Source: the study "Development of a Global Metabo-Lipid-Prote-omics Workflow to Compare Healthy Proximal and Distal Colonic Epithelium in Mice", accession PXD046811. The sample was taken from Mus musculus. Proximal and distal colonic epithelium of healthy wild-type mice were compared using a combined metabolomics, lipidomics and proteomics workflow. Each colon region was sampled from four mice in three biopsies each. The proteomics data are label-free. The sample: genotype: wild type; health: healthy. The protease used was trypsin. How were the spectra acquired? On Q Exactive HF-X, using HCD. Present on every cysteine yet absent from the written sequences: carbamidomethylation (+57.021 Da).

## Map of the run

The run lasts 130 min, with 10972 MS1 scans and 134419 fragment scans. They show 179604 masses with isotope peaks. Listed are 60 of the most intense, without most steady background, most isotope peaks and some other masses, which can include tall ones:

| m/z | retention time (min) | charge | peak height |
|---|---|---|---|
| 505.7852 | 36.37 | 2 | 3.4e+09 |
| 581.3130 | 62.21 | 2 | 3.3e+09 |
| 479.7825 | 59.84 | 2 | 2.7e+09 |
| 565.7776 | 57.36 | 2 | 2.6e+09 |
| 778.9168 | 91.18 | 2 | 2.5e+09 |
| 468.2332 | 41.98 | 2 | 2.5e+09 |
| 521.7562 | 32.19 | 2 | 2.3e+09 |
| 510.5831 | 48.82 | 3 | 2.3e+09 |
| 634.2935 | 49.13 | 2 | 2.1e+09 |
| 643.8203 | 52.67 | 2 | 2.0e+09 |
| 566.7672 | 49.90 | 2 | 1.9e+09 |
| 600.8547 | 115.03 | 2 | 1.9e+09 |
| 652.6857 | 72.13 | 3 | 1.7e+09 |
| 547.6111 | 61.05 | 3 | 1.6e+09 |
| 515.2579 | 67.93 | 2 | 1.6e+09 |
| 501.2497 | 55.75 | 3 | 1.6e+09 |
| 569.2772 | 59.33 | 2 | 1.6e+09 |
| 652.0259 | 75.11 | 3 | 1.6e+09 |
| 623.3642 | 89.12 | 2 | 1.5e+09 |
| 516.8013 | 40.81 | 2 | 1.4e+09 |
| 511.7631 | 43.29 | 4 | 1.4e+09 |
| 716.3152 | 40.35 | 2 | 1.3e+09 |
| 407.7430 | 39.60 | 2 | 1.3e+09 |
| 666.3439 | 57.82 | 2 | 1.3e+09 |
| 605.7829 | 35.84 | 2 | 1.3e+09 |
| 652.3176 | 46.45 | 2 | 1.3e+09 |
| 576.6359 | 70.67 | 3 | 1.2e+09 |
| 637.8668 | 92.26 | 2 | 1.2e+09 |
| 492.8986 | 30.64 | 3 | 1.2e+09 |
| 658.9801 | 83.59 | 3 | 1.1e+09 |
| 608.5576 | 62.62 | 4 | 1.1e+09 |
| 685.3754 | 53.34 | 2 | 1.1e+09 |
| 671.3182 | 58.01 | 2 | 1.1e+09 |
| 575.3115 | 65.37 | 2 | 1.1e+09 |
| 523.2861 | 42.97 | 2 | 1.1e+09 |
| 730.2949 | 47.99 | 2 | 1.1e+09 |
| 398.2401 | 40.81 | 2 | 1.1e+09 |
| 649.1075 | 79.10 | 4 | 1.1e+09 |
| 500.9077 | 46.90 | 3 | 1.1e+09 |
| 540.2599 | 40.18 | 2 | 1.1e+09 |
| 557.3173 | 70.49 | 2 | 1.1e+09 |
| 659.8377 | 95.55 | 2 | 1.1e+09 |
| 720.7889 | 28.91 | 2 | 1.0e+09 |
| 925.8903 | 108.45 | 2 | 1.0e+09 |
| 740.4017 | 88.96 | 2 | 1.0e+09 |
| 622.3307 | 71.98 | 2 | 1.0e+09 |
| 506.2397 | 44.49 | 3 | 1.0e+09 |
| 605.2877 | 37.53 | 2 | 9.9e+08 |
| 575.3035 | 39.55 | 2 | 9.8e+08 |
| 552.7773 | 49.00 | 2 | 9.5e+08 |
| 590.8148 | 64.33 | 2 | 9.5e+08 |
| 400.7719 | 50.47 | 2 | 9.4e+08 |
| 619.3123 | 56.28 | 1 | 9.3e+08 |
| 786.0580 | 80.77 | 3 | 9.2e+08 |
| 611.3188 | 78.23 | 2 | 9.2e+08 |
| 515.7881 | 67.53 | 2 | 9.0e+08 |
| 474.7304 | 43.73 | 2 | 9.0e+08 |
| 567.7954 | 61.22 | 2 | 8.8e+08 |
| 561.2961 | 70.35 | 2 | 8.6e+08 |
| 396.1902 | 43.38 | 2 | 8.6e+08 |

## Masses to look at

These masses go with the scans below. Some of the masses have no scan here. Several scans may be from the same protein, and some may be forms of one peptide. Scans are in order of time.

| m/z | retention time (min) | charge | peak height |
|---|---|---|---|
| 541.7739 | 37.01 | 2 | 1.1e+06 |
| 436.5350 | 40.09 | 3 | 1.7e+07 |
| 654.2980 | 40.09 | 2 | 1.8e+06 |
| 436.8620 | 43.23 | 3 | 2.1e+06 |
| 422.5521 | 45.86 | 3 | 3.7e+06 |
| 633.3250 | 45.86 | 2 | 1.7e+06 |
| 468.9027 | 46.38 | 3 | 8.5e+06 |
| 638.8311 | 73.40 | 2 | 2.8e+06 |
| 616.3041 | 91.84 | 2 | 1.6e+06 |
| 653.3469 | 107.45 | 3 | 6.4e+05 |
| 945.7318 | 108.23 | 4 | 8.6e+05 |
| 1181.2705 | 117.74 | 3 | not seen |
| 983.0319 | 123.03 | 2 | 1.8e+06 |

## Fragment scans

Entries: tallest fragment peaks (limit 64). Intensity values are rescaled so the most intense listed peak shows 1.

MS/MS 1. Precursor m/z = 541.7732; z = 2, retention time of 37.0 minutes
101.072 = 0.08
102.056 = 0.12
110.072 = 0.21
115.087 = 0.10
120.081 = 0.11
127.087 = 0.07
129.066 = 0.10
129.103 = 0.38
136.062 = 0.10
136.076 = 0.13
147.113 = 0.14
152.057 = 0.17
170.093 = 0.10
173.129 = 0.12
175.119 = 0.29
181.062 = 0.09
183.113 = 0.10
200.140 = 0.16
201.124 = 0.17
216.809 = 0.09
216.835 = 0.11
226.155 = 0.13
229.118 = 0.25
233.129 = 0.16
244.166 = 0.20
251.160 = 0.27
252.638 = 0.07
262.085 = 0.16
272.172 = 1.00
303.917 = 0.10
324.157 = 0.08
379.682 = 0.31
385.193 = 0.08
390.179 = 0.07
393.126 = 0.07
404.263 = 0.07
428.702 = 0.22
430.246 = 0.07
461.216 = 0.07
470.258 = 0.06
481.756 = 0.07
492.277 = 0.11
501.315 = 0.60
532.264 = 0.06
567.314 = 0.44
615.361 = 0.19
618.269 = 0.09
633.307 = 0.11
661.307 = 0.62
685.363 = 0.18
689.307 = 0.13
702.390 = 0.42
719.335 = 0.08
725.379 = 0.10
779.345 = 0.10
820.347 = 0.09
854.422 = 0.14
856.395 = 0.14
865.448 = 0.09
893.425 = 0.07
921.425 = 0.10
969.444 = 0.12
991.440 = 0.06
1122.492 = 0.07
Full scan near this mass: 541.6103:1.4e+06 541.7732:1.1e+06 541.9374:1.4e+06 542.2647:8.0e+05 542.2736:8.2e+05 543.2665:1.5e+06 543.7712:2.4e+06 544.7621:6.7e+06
Matched peaks: y1 +K (147.113) | y2 +P (244.166) | y4 +PE (470.258) | y5 +P (567.314) | y7 +GT (725.379) | y8 +E (854.422) | y9 +D (969.444) | b2 +LD (229.118) | y1-H2O (129.103) | y2-H2O (226.155) | a2 (201.124) | imm(E) (102.056)
What it could be:
* LDEGTPPEPK (confidence 99%)
Protein: Talin 2 (Tln2, A0A1L1SQ51)
Probably co-isolated: GGNRFEPYSNPTKR [z=3] - y1 (175.119) | b4 (385.193) | y3 (404.263) | y4 (501.315) | b5 (532.264) | y5 (615.361) | b6 (661.307) | y6 (702.390) | y7 (865.448) | b8 (921.425) | b10 (1122.492)

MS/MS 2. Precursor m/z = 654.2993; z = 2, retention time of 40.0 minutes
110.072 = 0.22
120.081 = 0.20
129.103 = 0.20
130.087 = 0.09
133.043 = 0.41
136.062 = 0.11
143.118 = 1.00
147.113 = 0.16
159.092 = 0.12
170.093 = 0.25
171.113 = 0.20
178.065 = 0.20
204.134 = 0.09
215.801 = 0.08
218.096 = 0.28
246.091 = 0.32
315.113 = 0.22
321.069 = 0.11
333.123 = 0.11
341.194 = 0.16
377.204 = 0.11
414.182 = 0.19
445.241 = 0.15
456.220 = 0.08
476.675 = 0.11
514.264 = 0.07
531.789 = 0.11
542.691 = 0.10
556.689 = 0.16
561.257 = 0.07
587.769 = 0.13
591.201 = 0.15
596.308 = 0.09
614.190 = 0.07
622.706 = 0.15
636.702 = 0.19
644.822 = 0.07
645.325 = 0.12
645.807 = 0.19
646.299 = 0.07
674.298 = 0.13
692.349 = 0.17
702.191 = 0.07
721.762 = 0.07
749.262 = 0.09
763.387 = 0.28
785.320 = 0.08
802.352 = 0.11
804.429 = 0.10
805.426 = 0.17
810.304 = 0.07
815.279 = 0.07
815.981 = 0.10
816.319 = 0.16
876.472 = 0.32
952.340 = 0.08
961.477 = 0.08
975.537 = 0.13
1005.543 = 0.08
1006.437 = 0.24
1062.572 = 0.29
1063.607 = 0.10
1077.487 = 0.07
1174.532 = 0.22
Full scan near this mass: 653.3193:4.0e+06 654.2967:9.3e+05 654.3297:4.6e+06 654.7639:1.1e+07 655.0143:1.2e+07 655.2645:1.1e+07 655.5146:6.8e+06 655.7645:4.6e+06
Matched peaks: y1 +K (147.113) | y4 +PNS (445.241) | y8 (961.477) | y9²⁺ +C (561.257) | y1-H2O (129.103) | y1-NH3 (130.087) | imm(C(cam)) (133.043) | imm(W) (159.092)
What it could be:
* WCDCKLPNSK (confidence 90%)
Protein: TAR DNA-binding protein 43 (Tardbp, Q921F2)
Probably co-isolated: AVCCEDHIHCCPAGFQCHTEK [z=4] - b2 (171.113) | y3 (377.204) | y4 (514.264) | y6 (802.352) | y8 (1006.437) | y10 (1174.532)

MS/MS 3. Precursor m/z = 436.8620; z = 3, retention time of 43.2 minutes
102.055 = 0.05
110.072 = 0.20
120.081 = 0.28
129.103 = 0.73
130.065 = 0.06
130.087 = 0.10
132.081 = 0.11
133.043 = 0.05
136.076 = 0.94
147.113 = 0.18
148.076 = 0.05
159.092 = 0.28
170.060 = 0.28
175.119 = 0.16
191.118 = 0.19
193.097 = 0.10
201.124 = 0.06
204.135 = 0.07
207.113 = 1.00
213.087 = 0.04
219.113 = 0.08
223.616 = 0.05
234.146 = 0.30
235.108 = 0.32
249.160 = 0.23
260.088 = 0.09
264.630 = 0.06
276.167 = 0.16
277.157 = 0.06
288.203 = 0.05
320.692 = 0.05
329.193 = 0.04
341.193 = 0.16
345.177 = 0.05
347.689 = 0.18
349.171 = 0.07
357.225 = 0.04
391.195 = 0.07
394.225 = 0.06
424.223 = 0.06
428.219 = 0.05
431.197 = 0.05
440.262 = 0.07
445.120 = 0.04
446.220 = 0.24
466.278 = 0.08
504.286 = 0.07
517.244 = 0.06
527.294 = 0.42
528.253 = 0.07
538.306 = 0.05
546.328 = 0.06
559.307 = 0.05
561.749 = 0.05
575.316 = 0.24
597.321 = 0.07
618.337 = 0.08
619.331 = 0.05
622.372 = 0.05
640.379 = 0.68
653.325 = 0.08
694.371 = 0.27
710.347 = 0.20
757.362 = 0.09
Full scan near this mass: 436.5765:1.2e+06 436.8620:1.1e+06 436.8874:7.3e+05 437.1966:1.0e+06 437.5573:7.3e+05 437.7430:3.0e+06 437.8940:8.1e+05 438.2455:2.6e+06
Against scan 2, the neutral mass is about 0.98 Da heavier. The peaks in common include scan 2's y1. Moved by the same mass, divided by the ion's charge: scan 2's y4 to 446.220, y9²⁺ to 561.749.
Matched peaks: y1 +K (147.113) | y2 +S (234.146) | y3 +N(+0.98) (349.171) | y4 +P (446.220) | y4²⁺ (223.616) | y5 +L (559.307) | y7²⁺ +CK (424.223) | y9²⁺ +CD (561.749) | y1-H2O (129.103) | y1-NH3 (130.087) | y4-H2O (428.219) | imm(C(cam)) (133.043) | imm(W) (159.092)
What it could be:
* WCDCKLPN(+0.98)SK (confidence 90%)
Protein: TAR DNA-binding protein 43 (Tardbp, Q921F2)

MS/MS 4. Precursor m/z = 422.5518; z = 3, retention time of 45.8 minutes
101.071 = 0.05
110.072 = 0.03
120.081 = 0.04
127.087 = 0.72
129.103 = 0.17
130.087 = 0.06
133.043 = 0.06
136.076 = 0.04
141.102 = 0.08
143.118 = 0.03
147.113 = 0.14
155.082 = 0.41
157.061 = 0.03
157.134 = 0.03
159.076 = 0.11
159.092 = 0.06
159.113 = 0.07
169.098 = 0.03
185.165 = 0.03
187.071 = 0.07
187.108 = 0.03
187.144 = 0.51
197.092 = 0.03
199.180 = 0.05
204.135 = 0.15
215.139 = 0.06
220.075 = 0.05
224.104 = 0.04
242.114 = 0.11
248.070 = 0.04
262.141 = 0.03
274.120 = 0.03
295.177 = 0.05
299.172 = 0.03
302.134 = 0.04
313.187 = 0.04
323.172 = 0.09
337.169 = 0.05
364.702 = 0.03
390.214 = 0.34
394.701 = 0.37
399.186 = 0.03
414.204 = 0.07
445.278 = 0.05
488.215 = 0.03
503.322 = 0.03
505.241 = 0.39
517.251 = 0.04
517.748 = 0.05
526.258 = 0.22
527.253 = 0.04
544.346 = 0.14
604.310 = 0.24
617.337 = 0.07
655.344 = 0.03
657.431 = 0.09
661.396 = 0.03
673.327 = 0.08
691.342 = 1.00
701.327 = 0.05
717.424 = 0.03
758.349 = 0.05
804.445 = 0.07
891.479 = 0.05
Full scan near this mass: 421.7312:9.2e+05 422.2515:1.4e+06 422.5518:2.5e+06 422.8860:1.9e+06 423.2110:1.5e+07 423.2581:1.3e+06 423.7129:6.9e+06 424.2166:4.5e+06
Matched peaks: y1 +K (147.113) | y2 +D (262.141) | y4 +KL (503.322) | y6 +VD (717.424) | y7 +S (804.445) | y8 +S (891.479) | y9²⁺ +C (526.258) | b2 +TI (215.139) | y1-H2O (129.103) | y1-NH3 (130.087) | y9-H2O²⁺ (517.251) | y9-NH3²⁺ (517.748) | a2 (187.144) | imm(C(cam)) (133.043)
What it could be:
* TICSSVDKLDK (confidence 99%)
Protein: Histidine--tRNA ligase, cytoplasmic (Hars1, Q61035)
Probably co-isolated: GPSVDWGK [z=2] - b2 (155.082) | y2 (204.135) | b3 (242.114) | y3 (390.214) | y4 (505.241) | y5 (604.310) | y6 (691.342)

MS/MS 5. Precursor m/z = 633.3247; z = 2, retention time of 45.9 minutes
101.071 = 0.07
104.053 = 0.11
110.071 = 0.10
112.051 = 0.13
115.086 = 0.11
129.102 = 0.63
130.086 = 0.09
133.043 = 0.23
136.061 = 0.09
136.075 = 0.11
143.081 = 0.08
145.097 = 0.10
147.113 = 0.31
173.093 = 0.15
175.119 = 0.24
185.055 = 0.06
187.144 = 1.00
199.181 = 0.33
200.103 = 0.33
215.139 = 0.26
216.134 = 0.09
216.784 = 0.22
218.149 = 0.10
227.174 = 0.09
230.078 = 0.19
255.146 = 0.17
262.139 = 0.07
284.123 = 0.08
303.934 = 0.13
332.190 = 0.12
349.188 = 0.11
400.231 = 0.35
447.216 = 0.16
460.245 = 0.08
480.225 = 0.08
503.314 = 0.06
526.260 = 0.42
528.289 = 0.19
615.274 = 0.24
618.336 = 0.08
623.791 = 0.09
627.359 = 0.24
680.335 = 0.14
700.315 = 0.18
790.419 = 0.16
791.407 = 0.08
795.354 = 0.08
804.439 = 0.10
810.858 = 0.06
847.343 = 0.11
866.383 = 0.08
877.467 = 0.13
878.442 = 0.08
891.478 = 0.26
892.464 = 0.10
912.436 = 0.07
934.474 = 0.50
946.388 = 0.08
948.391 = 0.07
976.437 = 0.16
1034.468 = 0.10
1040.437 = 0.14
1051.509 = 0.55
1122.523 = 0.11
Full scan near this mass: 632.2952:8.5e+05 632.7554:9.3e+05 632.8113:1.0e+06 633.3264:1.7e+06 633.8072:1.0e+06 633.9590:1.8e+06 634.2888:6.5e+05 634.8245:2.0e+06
Same neutral mass as scan 4, in a different charge state and at about the same time. Recurring here: that scan's b2, y1, y2, y4, y7, y8 and y9²⁺.
Matched peaks: y1 +K (147.113) | y2 +D (262.139) | y4 +KL (503.314) | y5 +D (618.336) | y7 +SV (804.439) | y8 +S (891.478) | y9 +C (1051.509) | y9²⁺ (526.260) | b2 +TI (215.139) | y1-H2O (129.102) | y1-NH3 (130.086) | y9-NH3 (1034.468) | a2 (187.144) | imm(C(cam)) (133.043)
What it could be:
* TICSSVDKLDK (confidence 99%)
Protein: Histidine--tRNA ligase, cytoplasmic (Hars1, Q61035)

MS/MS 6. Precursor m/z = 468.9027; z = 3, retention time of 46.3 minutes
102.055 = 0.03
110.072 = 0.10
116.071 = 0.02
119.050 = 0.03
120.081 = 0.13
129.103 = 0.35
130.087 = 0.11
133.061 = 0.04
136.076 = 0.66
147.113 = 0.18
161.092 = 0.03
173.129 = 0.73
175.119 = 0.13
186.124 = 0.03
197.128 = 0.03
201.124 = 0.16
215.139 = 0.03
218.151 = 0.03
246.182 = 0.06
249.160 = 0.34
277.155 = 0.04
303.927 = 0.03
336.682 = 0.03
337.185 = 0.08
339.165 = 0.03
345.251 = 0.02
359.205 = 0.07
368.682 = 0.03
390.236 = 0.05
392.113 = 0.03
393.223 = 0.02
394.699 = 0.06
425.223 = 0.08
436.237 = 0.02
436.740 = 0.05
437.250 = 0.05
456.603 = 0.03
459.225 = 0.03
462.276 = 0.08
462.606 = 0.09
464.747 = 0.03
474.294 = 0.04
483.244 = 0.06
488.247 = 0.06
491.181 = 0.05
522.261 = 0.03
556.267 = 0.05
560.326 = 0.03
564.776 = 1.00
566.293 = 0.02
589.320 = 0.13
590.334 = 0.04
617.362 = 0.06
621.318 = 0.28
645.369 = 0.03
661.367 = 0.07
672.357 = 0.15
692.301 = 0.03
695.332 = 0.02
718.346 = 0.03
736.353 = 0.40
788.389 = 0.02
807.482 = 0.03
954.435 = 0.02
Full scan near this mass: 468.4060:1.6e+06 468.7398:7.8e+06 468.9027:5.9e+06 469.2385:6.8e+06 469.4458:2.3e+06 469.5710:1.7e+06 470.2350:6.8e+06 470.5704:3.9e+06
Matched peaks: y1 +R (175.119) | y3 +YV (437.250) | y4 +E (566.293) | y5 +E (695.332) | y7²⁺ +NR (483.244) | y8²⁺ +Y (564.776) | y9²⁺ +I (621.318) | b2 +YI (277.155) | y5-H2O²⁺ (339.165) | y8-NH3²⁺ (556.267) | a2 (249.160) | imm(E) (102.055) | imm(Y) (136.076)
What it could be:
* YIYNREEYVR (confidence 99%)
Protein: H-2 class II histocompatibility antigen, A beta chain (H2-Ab1, P14483) (or a close relative)

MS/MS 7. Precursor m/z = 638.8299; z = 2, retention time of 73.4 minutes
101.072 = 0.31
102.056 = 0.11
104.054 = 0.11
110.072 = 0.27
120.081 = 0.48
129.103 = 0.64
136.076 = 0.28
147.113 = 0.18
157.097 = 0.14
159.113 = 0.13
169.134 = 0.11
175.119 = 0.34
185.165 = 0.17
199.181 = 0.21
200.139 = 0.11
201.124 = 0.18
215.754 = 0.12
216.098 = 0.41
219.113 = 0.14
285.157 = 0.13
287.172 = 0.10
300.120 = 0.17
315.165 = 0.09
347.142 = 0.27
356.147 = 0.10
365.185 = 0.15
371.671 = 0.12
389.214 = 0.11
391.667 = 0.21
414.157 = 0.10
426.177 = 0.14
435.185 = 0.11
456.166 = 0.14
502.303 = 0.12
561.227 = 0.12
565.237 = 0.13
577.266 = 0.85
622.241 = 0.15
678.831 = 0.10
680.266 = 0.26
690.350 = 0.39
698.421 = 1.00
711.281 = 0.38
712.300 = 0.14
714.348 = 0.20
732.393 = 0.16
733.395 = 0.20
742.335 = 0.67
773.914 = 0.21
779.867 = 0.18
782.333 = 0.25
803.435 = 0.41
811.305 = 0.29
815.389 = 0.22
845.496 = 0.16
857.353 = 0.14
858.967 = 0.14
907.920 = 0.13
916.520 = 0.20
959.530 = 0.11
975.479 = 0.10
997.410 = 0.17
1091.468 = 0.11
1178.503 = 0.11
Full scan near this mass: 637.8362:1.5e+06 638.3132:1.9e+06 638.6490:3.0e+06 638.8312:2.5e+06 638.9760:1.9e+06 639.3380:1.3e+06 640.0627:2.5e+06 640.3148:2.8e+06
Matched peaks: y1 +R (175.119) | y3 +VD (389.214) | y4 +I (502.303) | y6 +PV (698.421) | y7 +F (845.496) | y8 +N (959.530) | b3-H2O (300.120) | b4-H2O (414.157) | b5-H2O (561.227) | a1 (102.056) | imm(F) (120.081)
What it could be:
* ESTNFPVIVDR (confidence 99%)
Protein: UMP-CMP kinase 2, mitochondrial (Cmpk2, Q3U5Q7)
Probably co-isolated: HCASPSAASQLILPDSMK [z=3] - y1 (147.113) | y3 (365.185) | b4 (456.166) | y5 (577.266) | y6 (690.350) | y7 (803.435) | y8 (916.520)

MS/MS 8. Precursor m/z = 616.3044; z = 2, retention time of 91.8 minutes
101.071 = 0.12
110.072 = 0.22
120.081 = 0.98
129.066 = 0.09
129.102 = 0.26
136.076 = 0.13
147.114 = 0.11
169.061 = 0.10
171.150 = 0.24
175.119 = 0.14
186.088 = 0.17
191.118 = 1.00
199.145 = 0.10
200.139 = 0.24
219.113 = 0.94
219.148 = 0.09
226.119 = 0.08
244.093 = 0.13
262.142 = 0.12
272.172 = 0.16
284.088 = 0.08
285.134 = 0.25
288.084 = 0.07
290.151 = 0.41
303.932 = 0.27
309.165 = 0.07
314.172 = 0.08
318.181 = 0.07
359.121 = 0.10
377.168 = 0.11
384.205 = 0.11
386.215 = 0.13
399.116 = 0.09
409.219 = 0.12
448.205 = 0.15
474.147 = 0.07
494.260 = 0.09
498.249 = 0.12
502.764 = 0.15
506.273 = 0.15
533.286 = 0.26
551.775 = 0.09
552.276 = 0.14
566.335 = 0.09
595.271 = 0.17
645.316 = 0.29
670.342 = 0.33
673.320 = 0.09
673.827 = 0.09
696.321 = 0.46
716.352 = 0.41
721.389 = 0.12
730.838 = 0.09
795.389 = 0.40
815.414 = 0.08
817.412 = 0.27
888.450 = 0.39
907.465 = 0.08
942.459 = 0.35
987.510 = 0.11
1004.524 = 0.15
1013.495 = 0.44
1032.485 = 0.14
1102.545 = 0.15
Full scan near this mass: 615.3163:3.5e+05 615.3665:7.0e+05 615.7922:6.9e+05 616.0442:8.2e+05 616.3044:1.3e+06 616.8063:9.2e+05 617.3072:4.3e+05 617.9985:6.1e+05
Matched peaks: y1 +K (147.114) | y2 +D (262.142) | y3 +D (377.168) | y4 +A (448.205) | y5 +F (595.271) | y6 +T (696.321) | y7 +V (795.389) | y8 +F (942.459) | y9 +A (1013.495) | b2 +AF (219.113) | b3 +A (290.151) | y1-H2O (129.102) | y9-H2O²⁺ (498.249) | a2 (191.118) | internal-AFV (318.181) | imm(F) (120.081)
What it could be:
* AFAFVTFADDK (confidence 99%)
Protein: TAR DNA-binding protein 43 (Tardbp, Q921F2)

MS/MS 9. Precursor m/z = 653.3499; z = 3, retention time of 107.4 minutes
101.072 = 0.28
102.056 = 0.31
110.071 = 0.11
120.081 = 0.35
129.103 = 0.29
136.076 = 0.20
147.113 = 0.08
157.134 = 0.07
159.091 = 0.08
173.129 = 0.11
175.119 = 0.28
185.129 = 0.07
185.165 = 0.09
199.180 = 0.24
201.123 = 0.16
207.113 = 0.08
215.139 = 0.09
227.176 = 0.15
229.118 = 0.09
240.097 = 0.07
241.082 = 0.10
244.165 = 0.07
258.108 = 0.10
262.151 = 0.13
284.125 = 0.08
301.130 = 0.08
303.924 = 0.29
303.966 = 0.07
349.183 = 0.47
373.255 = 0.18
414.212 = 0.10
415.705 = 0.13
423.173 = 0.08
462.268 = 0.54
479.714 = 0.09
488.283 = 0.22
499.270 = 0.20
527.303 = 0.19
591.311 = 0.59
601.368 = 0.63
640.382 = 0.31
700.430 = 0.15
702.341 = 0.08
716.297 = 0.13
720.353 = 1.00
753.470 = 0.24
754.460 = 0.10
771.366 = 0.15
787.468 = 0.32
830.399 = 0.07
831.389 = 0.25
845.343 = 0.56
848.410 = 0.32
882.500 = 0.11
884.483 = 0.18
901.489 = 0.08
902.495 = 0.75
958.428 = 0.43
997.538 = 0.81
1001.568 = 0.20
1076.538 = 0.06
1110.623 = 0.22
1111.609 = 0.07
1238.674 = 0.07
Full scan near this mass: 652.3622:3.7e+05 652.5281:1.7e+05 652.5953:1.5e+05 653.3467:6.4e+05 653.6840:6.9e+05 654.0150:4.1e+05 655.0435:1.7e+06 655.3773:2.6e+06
Matched peaks: y1 +R (175.119) | y2 +S (262.151) | y3 +S (349.183) | y4 +L (462.268) | y5 +E (591.311) | y6 +E (720.353) | y7 +Q (848.410) | b2 +II (227.176) | b4 +YH (527.303) | b5 +L (640.382) | b6 +I (753.470) | b8 +ED (997.538) | b8²⁺ (499.270) | b9 +L (1110.623) | b10 +Q (1238.674) | y6-H2O (702.341) | y7-H2O (830.399) | y7-NH3 (831.389) | y7-H2O²⁺ (415.705) | a2 (199.180) | internal-LS-CO (173.129) | internal-LS (201.123) | internal-DL (229.118) | internal-QE-H2O (240.097) | internal-QE (258.108) | internal-YH (301.130) | internal-IYH (414.212) | imm(Q) (101.072) | imm(E) (102.056) | imm(H) (110.071) | imm(Y) (136.076)
What it could be:
* IIYHLIEDLQEELSSR (confidence 99%)
Protein: Translation initiation factor IF-2, mitochondrial (Mtif2, Q91YJ5)
Probably co-isolated: GHYTEGAELVDSVLDVVR [z=3] - y3 (373.255) | y4 (488.283) | y5 (601.368) | b7 (716.297) | y7 (787.468) | b8 (845.343) | y8 (902.495) | b9 (958.428) | y9 (1001.568)

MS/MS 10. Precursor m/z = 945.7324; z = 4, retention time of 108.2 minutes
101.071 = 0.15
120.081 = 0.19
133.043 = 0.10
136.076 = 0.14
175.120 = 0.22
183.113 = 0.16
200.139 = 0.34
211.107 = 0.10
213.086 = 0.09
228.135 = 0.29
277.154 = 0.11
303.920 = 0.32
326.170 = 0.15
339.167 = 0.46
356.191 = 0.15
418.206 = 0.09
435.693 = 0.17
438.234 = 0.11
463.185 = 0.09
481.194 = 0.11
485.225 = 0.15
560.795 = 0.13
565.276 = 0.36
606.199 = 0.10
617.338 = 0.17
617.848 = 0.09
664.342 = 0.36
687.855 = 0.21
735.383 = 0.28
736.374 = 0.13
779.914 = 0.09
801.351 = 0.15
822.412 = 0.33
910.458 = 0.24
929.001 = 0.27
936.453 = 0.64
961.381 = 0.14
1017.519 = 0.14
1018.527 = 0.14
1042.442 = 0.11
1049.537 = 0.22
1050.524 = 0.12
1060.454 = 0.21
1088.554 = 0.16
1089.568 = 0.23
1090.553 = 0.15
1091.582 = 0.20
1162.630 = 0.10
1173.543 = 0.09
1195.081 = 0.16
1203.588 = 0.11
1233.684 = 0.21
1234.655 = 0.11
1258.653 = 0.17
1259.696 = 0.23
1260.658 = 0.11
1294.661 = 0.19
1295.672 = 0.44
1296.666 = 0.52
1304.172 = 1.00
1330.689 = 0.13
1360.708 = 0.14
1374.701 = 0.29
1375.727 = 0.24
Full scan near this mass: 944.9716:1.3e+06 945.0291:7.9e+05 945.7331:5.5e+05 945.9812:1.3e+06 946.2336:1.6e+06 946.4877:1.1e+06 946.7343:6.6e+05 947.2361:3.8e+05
Matched peaks: y1 +R (175.120) | y3 +QD (418.206) | y4 +F (565.276) | y5 +V (664.342) | y6 +A (735.383) | y7 +S (822.412) | y8 +N (936.453) | y9 +L (1049.537) | y10 +L (1162.630) | y12 +PD (1374.701) | y12²⁺ (687.855) | y19²⁺ (1091.582) | y23²⁺ (1304.172) | y24²⁺ +L (1360.708) | y27³⁺ +ACV (1017.519) | b2 +QV (228.135) | b3 +Q (356.191) | b7 (801.351) | b8 +C (961.381) | b9 +V (1060.454) | b10 +L (1173.543) | b21²⁺ (1203.588) | y23-NH3²⁺ (1295.672) | b2-NH3 (211.107) | b3-NH3 (339.167) | b4-NH3 (438.234) | b9-H2O (1042.442) | b21-NH3²⁺ (1195.081) | a1 (101.071) | a2 (200.139) | internal-PD (213.086) | internal-LPD (326.170) | imm(F) (120.081) | imm(C(cam)) (133.043)
What it could be:
* QVQVDCACVLPAQEPHLHPLLPDLLNSAVFQDR (confidence 99%)
Protein: UMP-CMP kinase 2, mitochondrial (Cmpk2, Q3U5Q7)

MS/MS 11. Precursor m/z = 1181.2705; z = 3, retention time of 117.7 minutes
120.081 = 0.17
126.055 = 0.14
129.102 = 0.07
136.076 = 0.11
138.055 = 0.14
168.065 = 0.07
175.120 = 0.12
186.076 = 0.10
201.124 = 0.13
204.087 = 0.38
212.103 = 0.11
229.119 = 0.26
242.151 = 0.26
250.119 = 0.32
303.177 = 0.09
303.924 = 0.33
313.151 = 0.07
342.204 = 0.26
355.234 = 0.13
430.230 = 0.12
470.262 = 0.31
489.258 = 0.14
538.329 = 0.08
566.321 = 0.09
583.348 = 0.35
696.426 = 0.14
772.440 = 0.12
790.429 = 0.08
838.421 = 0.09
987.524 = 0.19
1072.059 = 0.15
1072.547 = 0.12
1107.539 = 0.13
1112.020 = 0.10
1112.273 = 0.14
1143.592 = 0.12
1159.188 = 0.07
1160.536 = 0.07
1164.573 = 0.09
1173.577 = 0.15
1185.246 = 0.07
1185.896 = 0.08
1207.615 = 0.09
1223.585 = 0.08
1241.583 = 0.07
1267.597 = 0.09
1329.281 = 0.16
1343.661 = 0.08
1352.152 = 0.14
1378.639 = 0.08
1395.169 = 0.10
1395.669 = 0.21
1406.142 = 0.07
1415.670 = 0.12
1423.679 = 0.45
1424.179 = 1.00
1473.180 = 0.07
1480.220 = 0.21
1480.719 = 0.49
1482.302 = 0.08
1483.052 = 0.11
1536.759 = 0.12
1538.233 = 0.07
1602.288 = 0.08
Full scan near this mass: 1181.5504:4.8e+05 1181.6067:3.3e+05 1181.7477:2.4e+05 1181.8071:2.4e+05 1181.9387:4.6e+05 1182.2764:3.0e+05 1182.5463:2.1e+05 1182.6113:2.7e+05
Matched peaks: y1 +R (175.120) | y2 +Q (303.177) | y3 +W (489.258) | y6 +GLL (772.440) | y8 +SQ (987.524) | y18²⁺ (1072.059) | y21²⁺ +EAA (1207.615) | y24²⁺ +SCQ (1395.169) | y25²⁺ +G (1423.679) | y26²⁺ +L (1480.220) | y27²⁺ +L (1536.759) | b2 +DL (229.119) | b3 +L (342.204) | b4 +Q (470.262) | b5 +L (583.348) | b6 +L (696.426) | b5-NH3 (566.321) | a2 (201.124) | internal-LLQ (355.234) | imm(F) (120.081) | y24²⁺+i (1395.669) | y25²⁺+i (1424.179) | y26²⁺+i (1480.719)
What it could be:
* DLLQLLGSCQEAARPQLAEFQADSQGLLWQR (confidence 90%)
Protein: UMP-CMP kinase 2, mitochondrial (Cmpk2, Q3U5Q7)

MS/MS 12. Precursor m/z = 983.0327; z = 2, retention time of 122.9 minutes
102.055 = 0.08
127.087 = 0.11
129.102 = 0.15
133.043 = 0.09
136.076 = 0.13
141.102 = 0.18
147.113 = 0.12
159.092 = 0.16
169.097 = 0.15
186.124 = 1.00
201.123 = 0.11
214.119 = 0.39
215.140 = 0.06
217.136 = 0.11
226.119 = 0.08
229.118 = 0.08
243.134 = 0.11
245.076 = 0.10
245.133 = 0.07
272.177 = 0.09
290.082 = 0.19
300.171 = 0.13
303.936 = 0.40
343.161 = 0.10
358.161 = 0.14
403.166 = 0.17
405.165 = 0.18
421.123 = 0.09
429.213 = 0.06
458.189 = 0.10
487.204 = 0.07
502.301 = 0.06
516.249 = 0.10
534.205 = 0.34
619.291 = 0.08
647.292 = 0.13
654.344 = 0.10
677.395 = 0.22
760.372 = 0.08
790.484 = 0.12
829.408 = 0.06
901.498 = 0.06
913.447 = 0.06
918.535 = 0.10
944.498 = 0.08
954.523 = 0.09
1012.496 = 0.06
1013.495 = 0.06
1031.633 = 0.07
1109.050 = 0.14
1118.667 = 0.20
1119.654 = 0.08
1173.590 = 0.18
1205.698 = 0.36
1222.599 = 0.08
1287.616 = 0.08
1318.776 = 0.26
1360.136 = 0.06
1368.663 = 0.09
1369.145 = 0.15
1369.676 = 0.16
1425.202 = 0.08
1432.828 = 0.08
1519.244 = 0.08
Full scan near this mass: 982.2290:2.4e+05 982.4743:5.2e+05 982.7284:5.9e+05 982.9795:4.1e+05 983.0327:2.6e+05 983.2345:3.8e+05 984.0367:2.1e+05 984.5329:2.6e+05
Matched peaks: y1 +K (147.113) | y6 (677.395) | y7 +I (790.484) | y8 +Q (918.535) | y9 +L (1031.633) | y10 +S (1118.667) | y11 +S (1205.698) | y12 +L (1318.776) | b2 +IM (245.133) | b3 +C (405.165) | b4 +E (534.205) | b5 +I (647.292) | b6 +L (760.372) | y1-H2O (129.102) | y8-NH3 (901.498) | b7-H2O (829.408) | a2 (217.136) | a5 (619.291) | internal-CEI (403.166) | internal-MCE (421.123) | internal-CEIL (516.249) | imm(E) (102.055) | imm(C(cam)) (133.043)
What it could be:
* IMCEILSSLQIGNFLVK (confidence 99%)
Protein: Histidine--tRNA ligase, cytoplasmic (Hars1, Q61035)

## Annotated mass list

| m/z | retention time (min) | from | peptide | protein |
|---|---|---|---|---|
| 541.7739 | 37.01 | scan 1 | LDEGTPPEPK | Tln2 |
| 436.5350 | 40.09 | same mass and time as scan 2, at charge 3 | WCDCKLPNSK | Tardbp |
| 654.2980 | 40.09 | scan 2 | WCDCKLPNSK | Tardbp |
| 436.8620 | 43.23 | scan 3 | WCDCKLPN(+0.98)SK | Tardbp |
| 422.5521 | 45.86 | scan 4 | TICSSVDKLDK | Hars1 |
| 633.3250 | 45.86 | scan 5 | TICSSVDKLDK | Hars1 |
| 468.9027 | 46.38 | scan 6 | YIYNREEYVR | H2-Ab1 (or a close relative) |
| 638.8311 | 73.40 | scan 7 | ESTNFPVIVDR | Cmpk2 |
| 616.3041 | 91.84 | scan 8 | AFAFVTFADDK | Tardbp |
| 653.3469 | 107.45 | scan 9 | IIYHLIEDLQEELSSR | Mtif2 |
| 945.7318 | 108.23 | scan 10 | QVQVDCACVLPAQEPHLHPLLPDLLNSAVFQDR | Cmpk2 |
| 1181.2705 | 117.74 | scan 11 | DLLQLLGSCQEAARPQLAEFQADSQGLLWQR | Cmpk2 |
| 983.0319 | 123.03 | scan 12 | IMCEILSSLQIGNFLVK | Hars1 |

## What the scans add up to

- Scans 2, 3 and 8: 2 peptides of TAR DNA-binding protein 43 (Tardbp, Q921F2). These scans cover residues 172-181 and 228-238 of its 414 residues.
- Scans 4, 5 and 12: 2 peptides of Histidine--tRNA ligase, cytoplasmic (Hars1, Q61035). These scans cover residues 194-210 and 233-243 of its 509 residues.
- Scans 7, 10 and 11: 3 peptides of UMP-CMP kinase 2, mitochondrial (Cmpk2, Q3U5Q7). These scans cover residues 145-175, 184-216 and 321-331 of its 447 residues.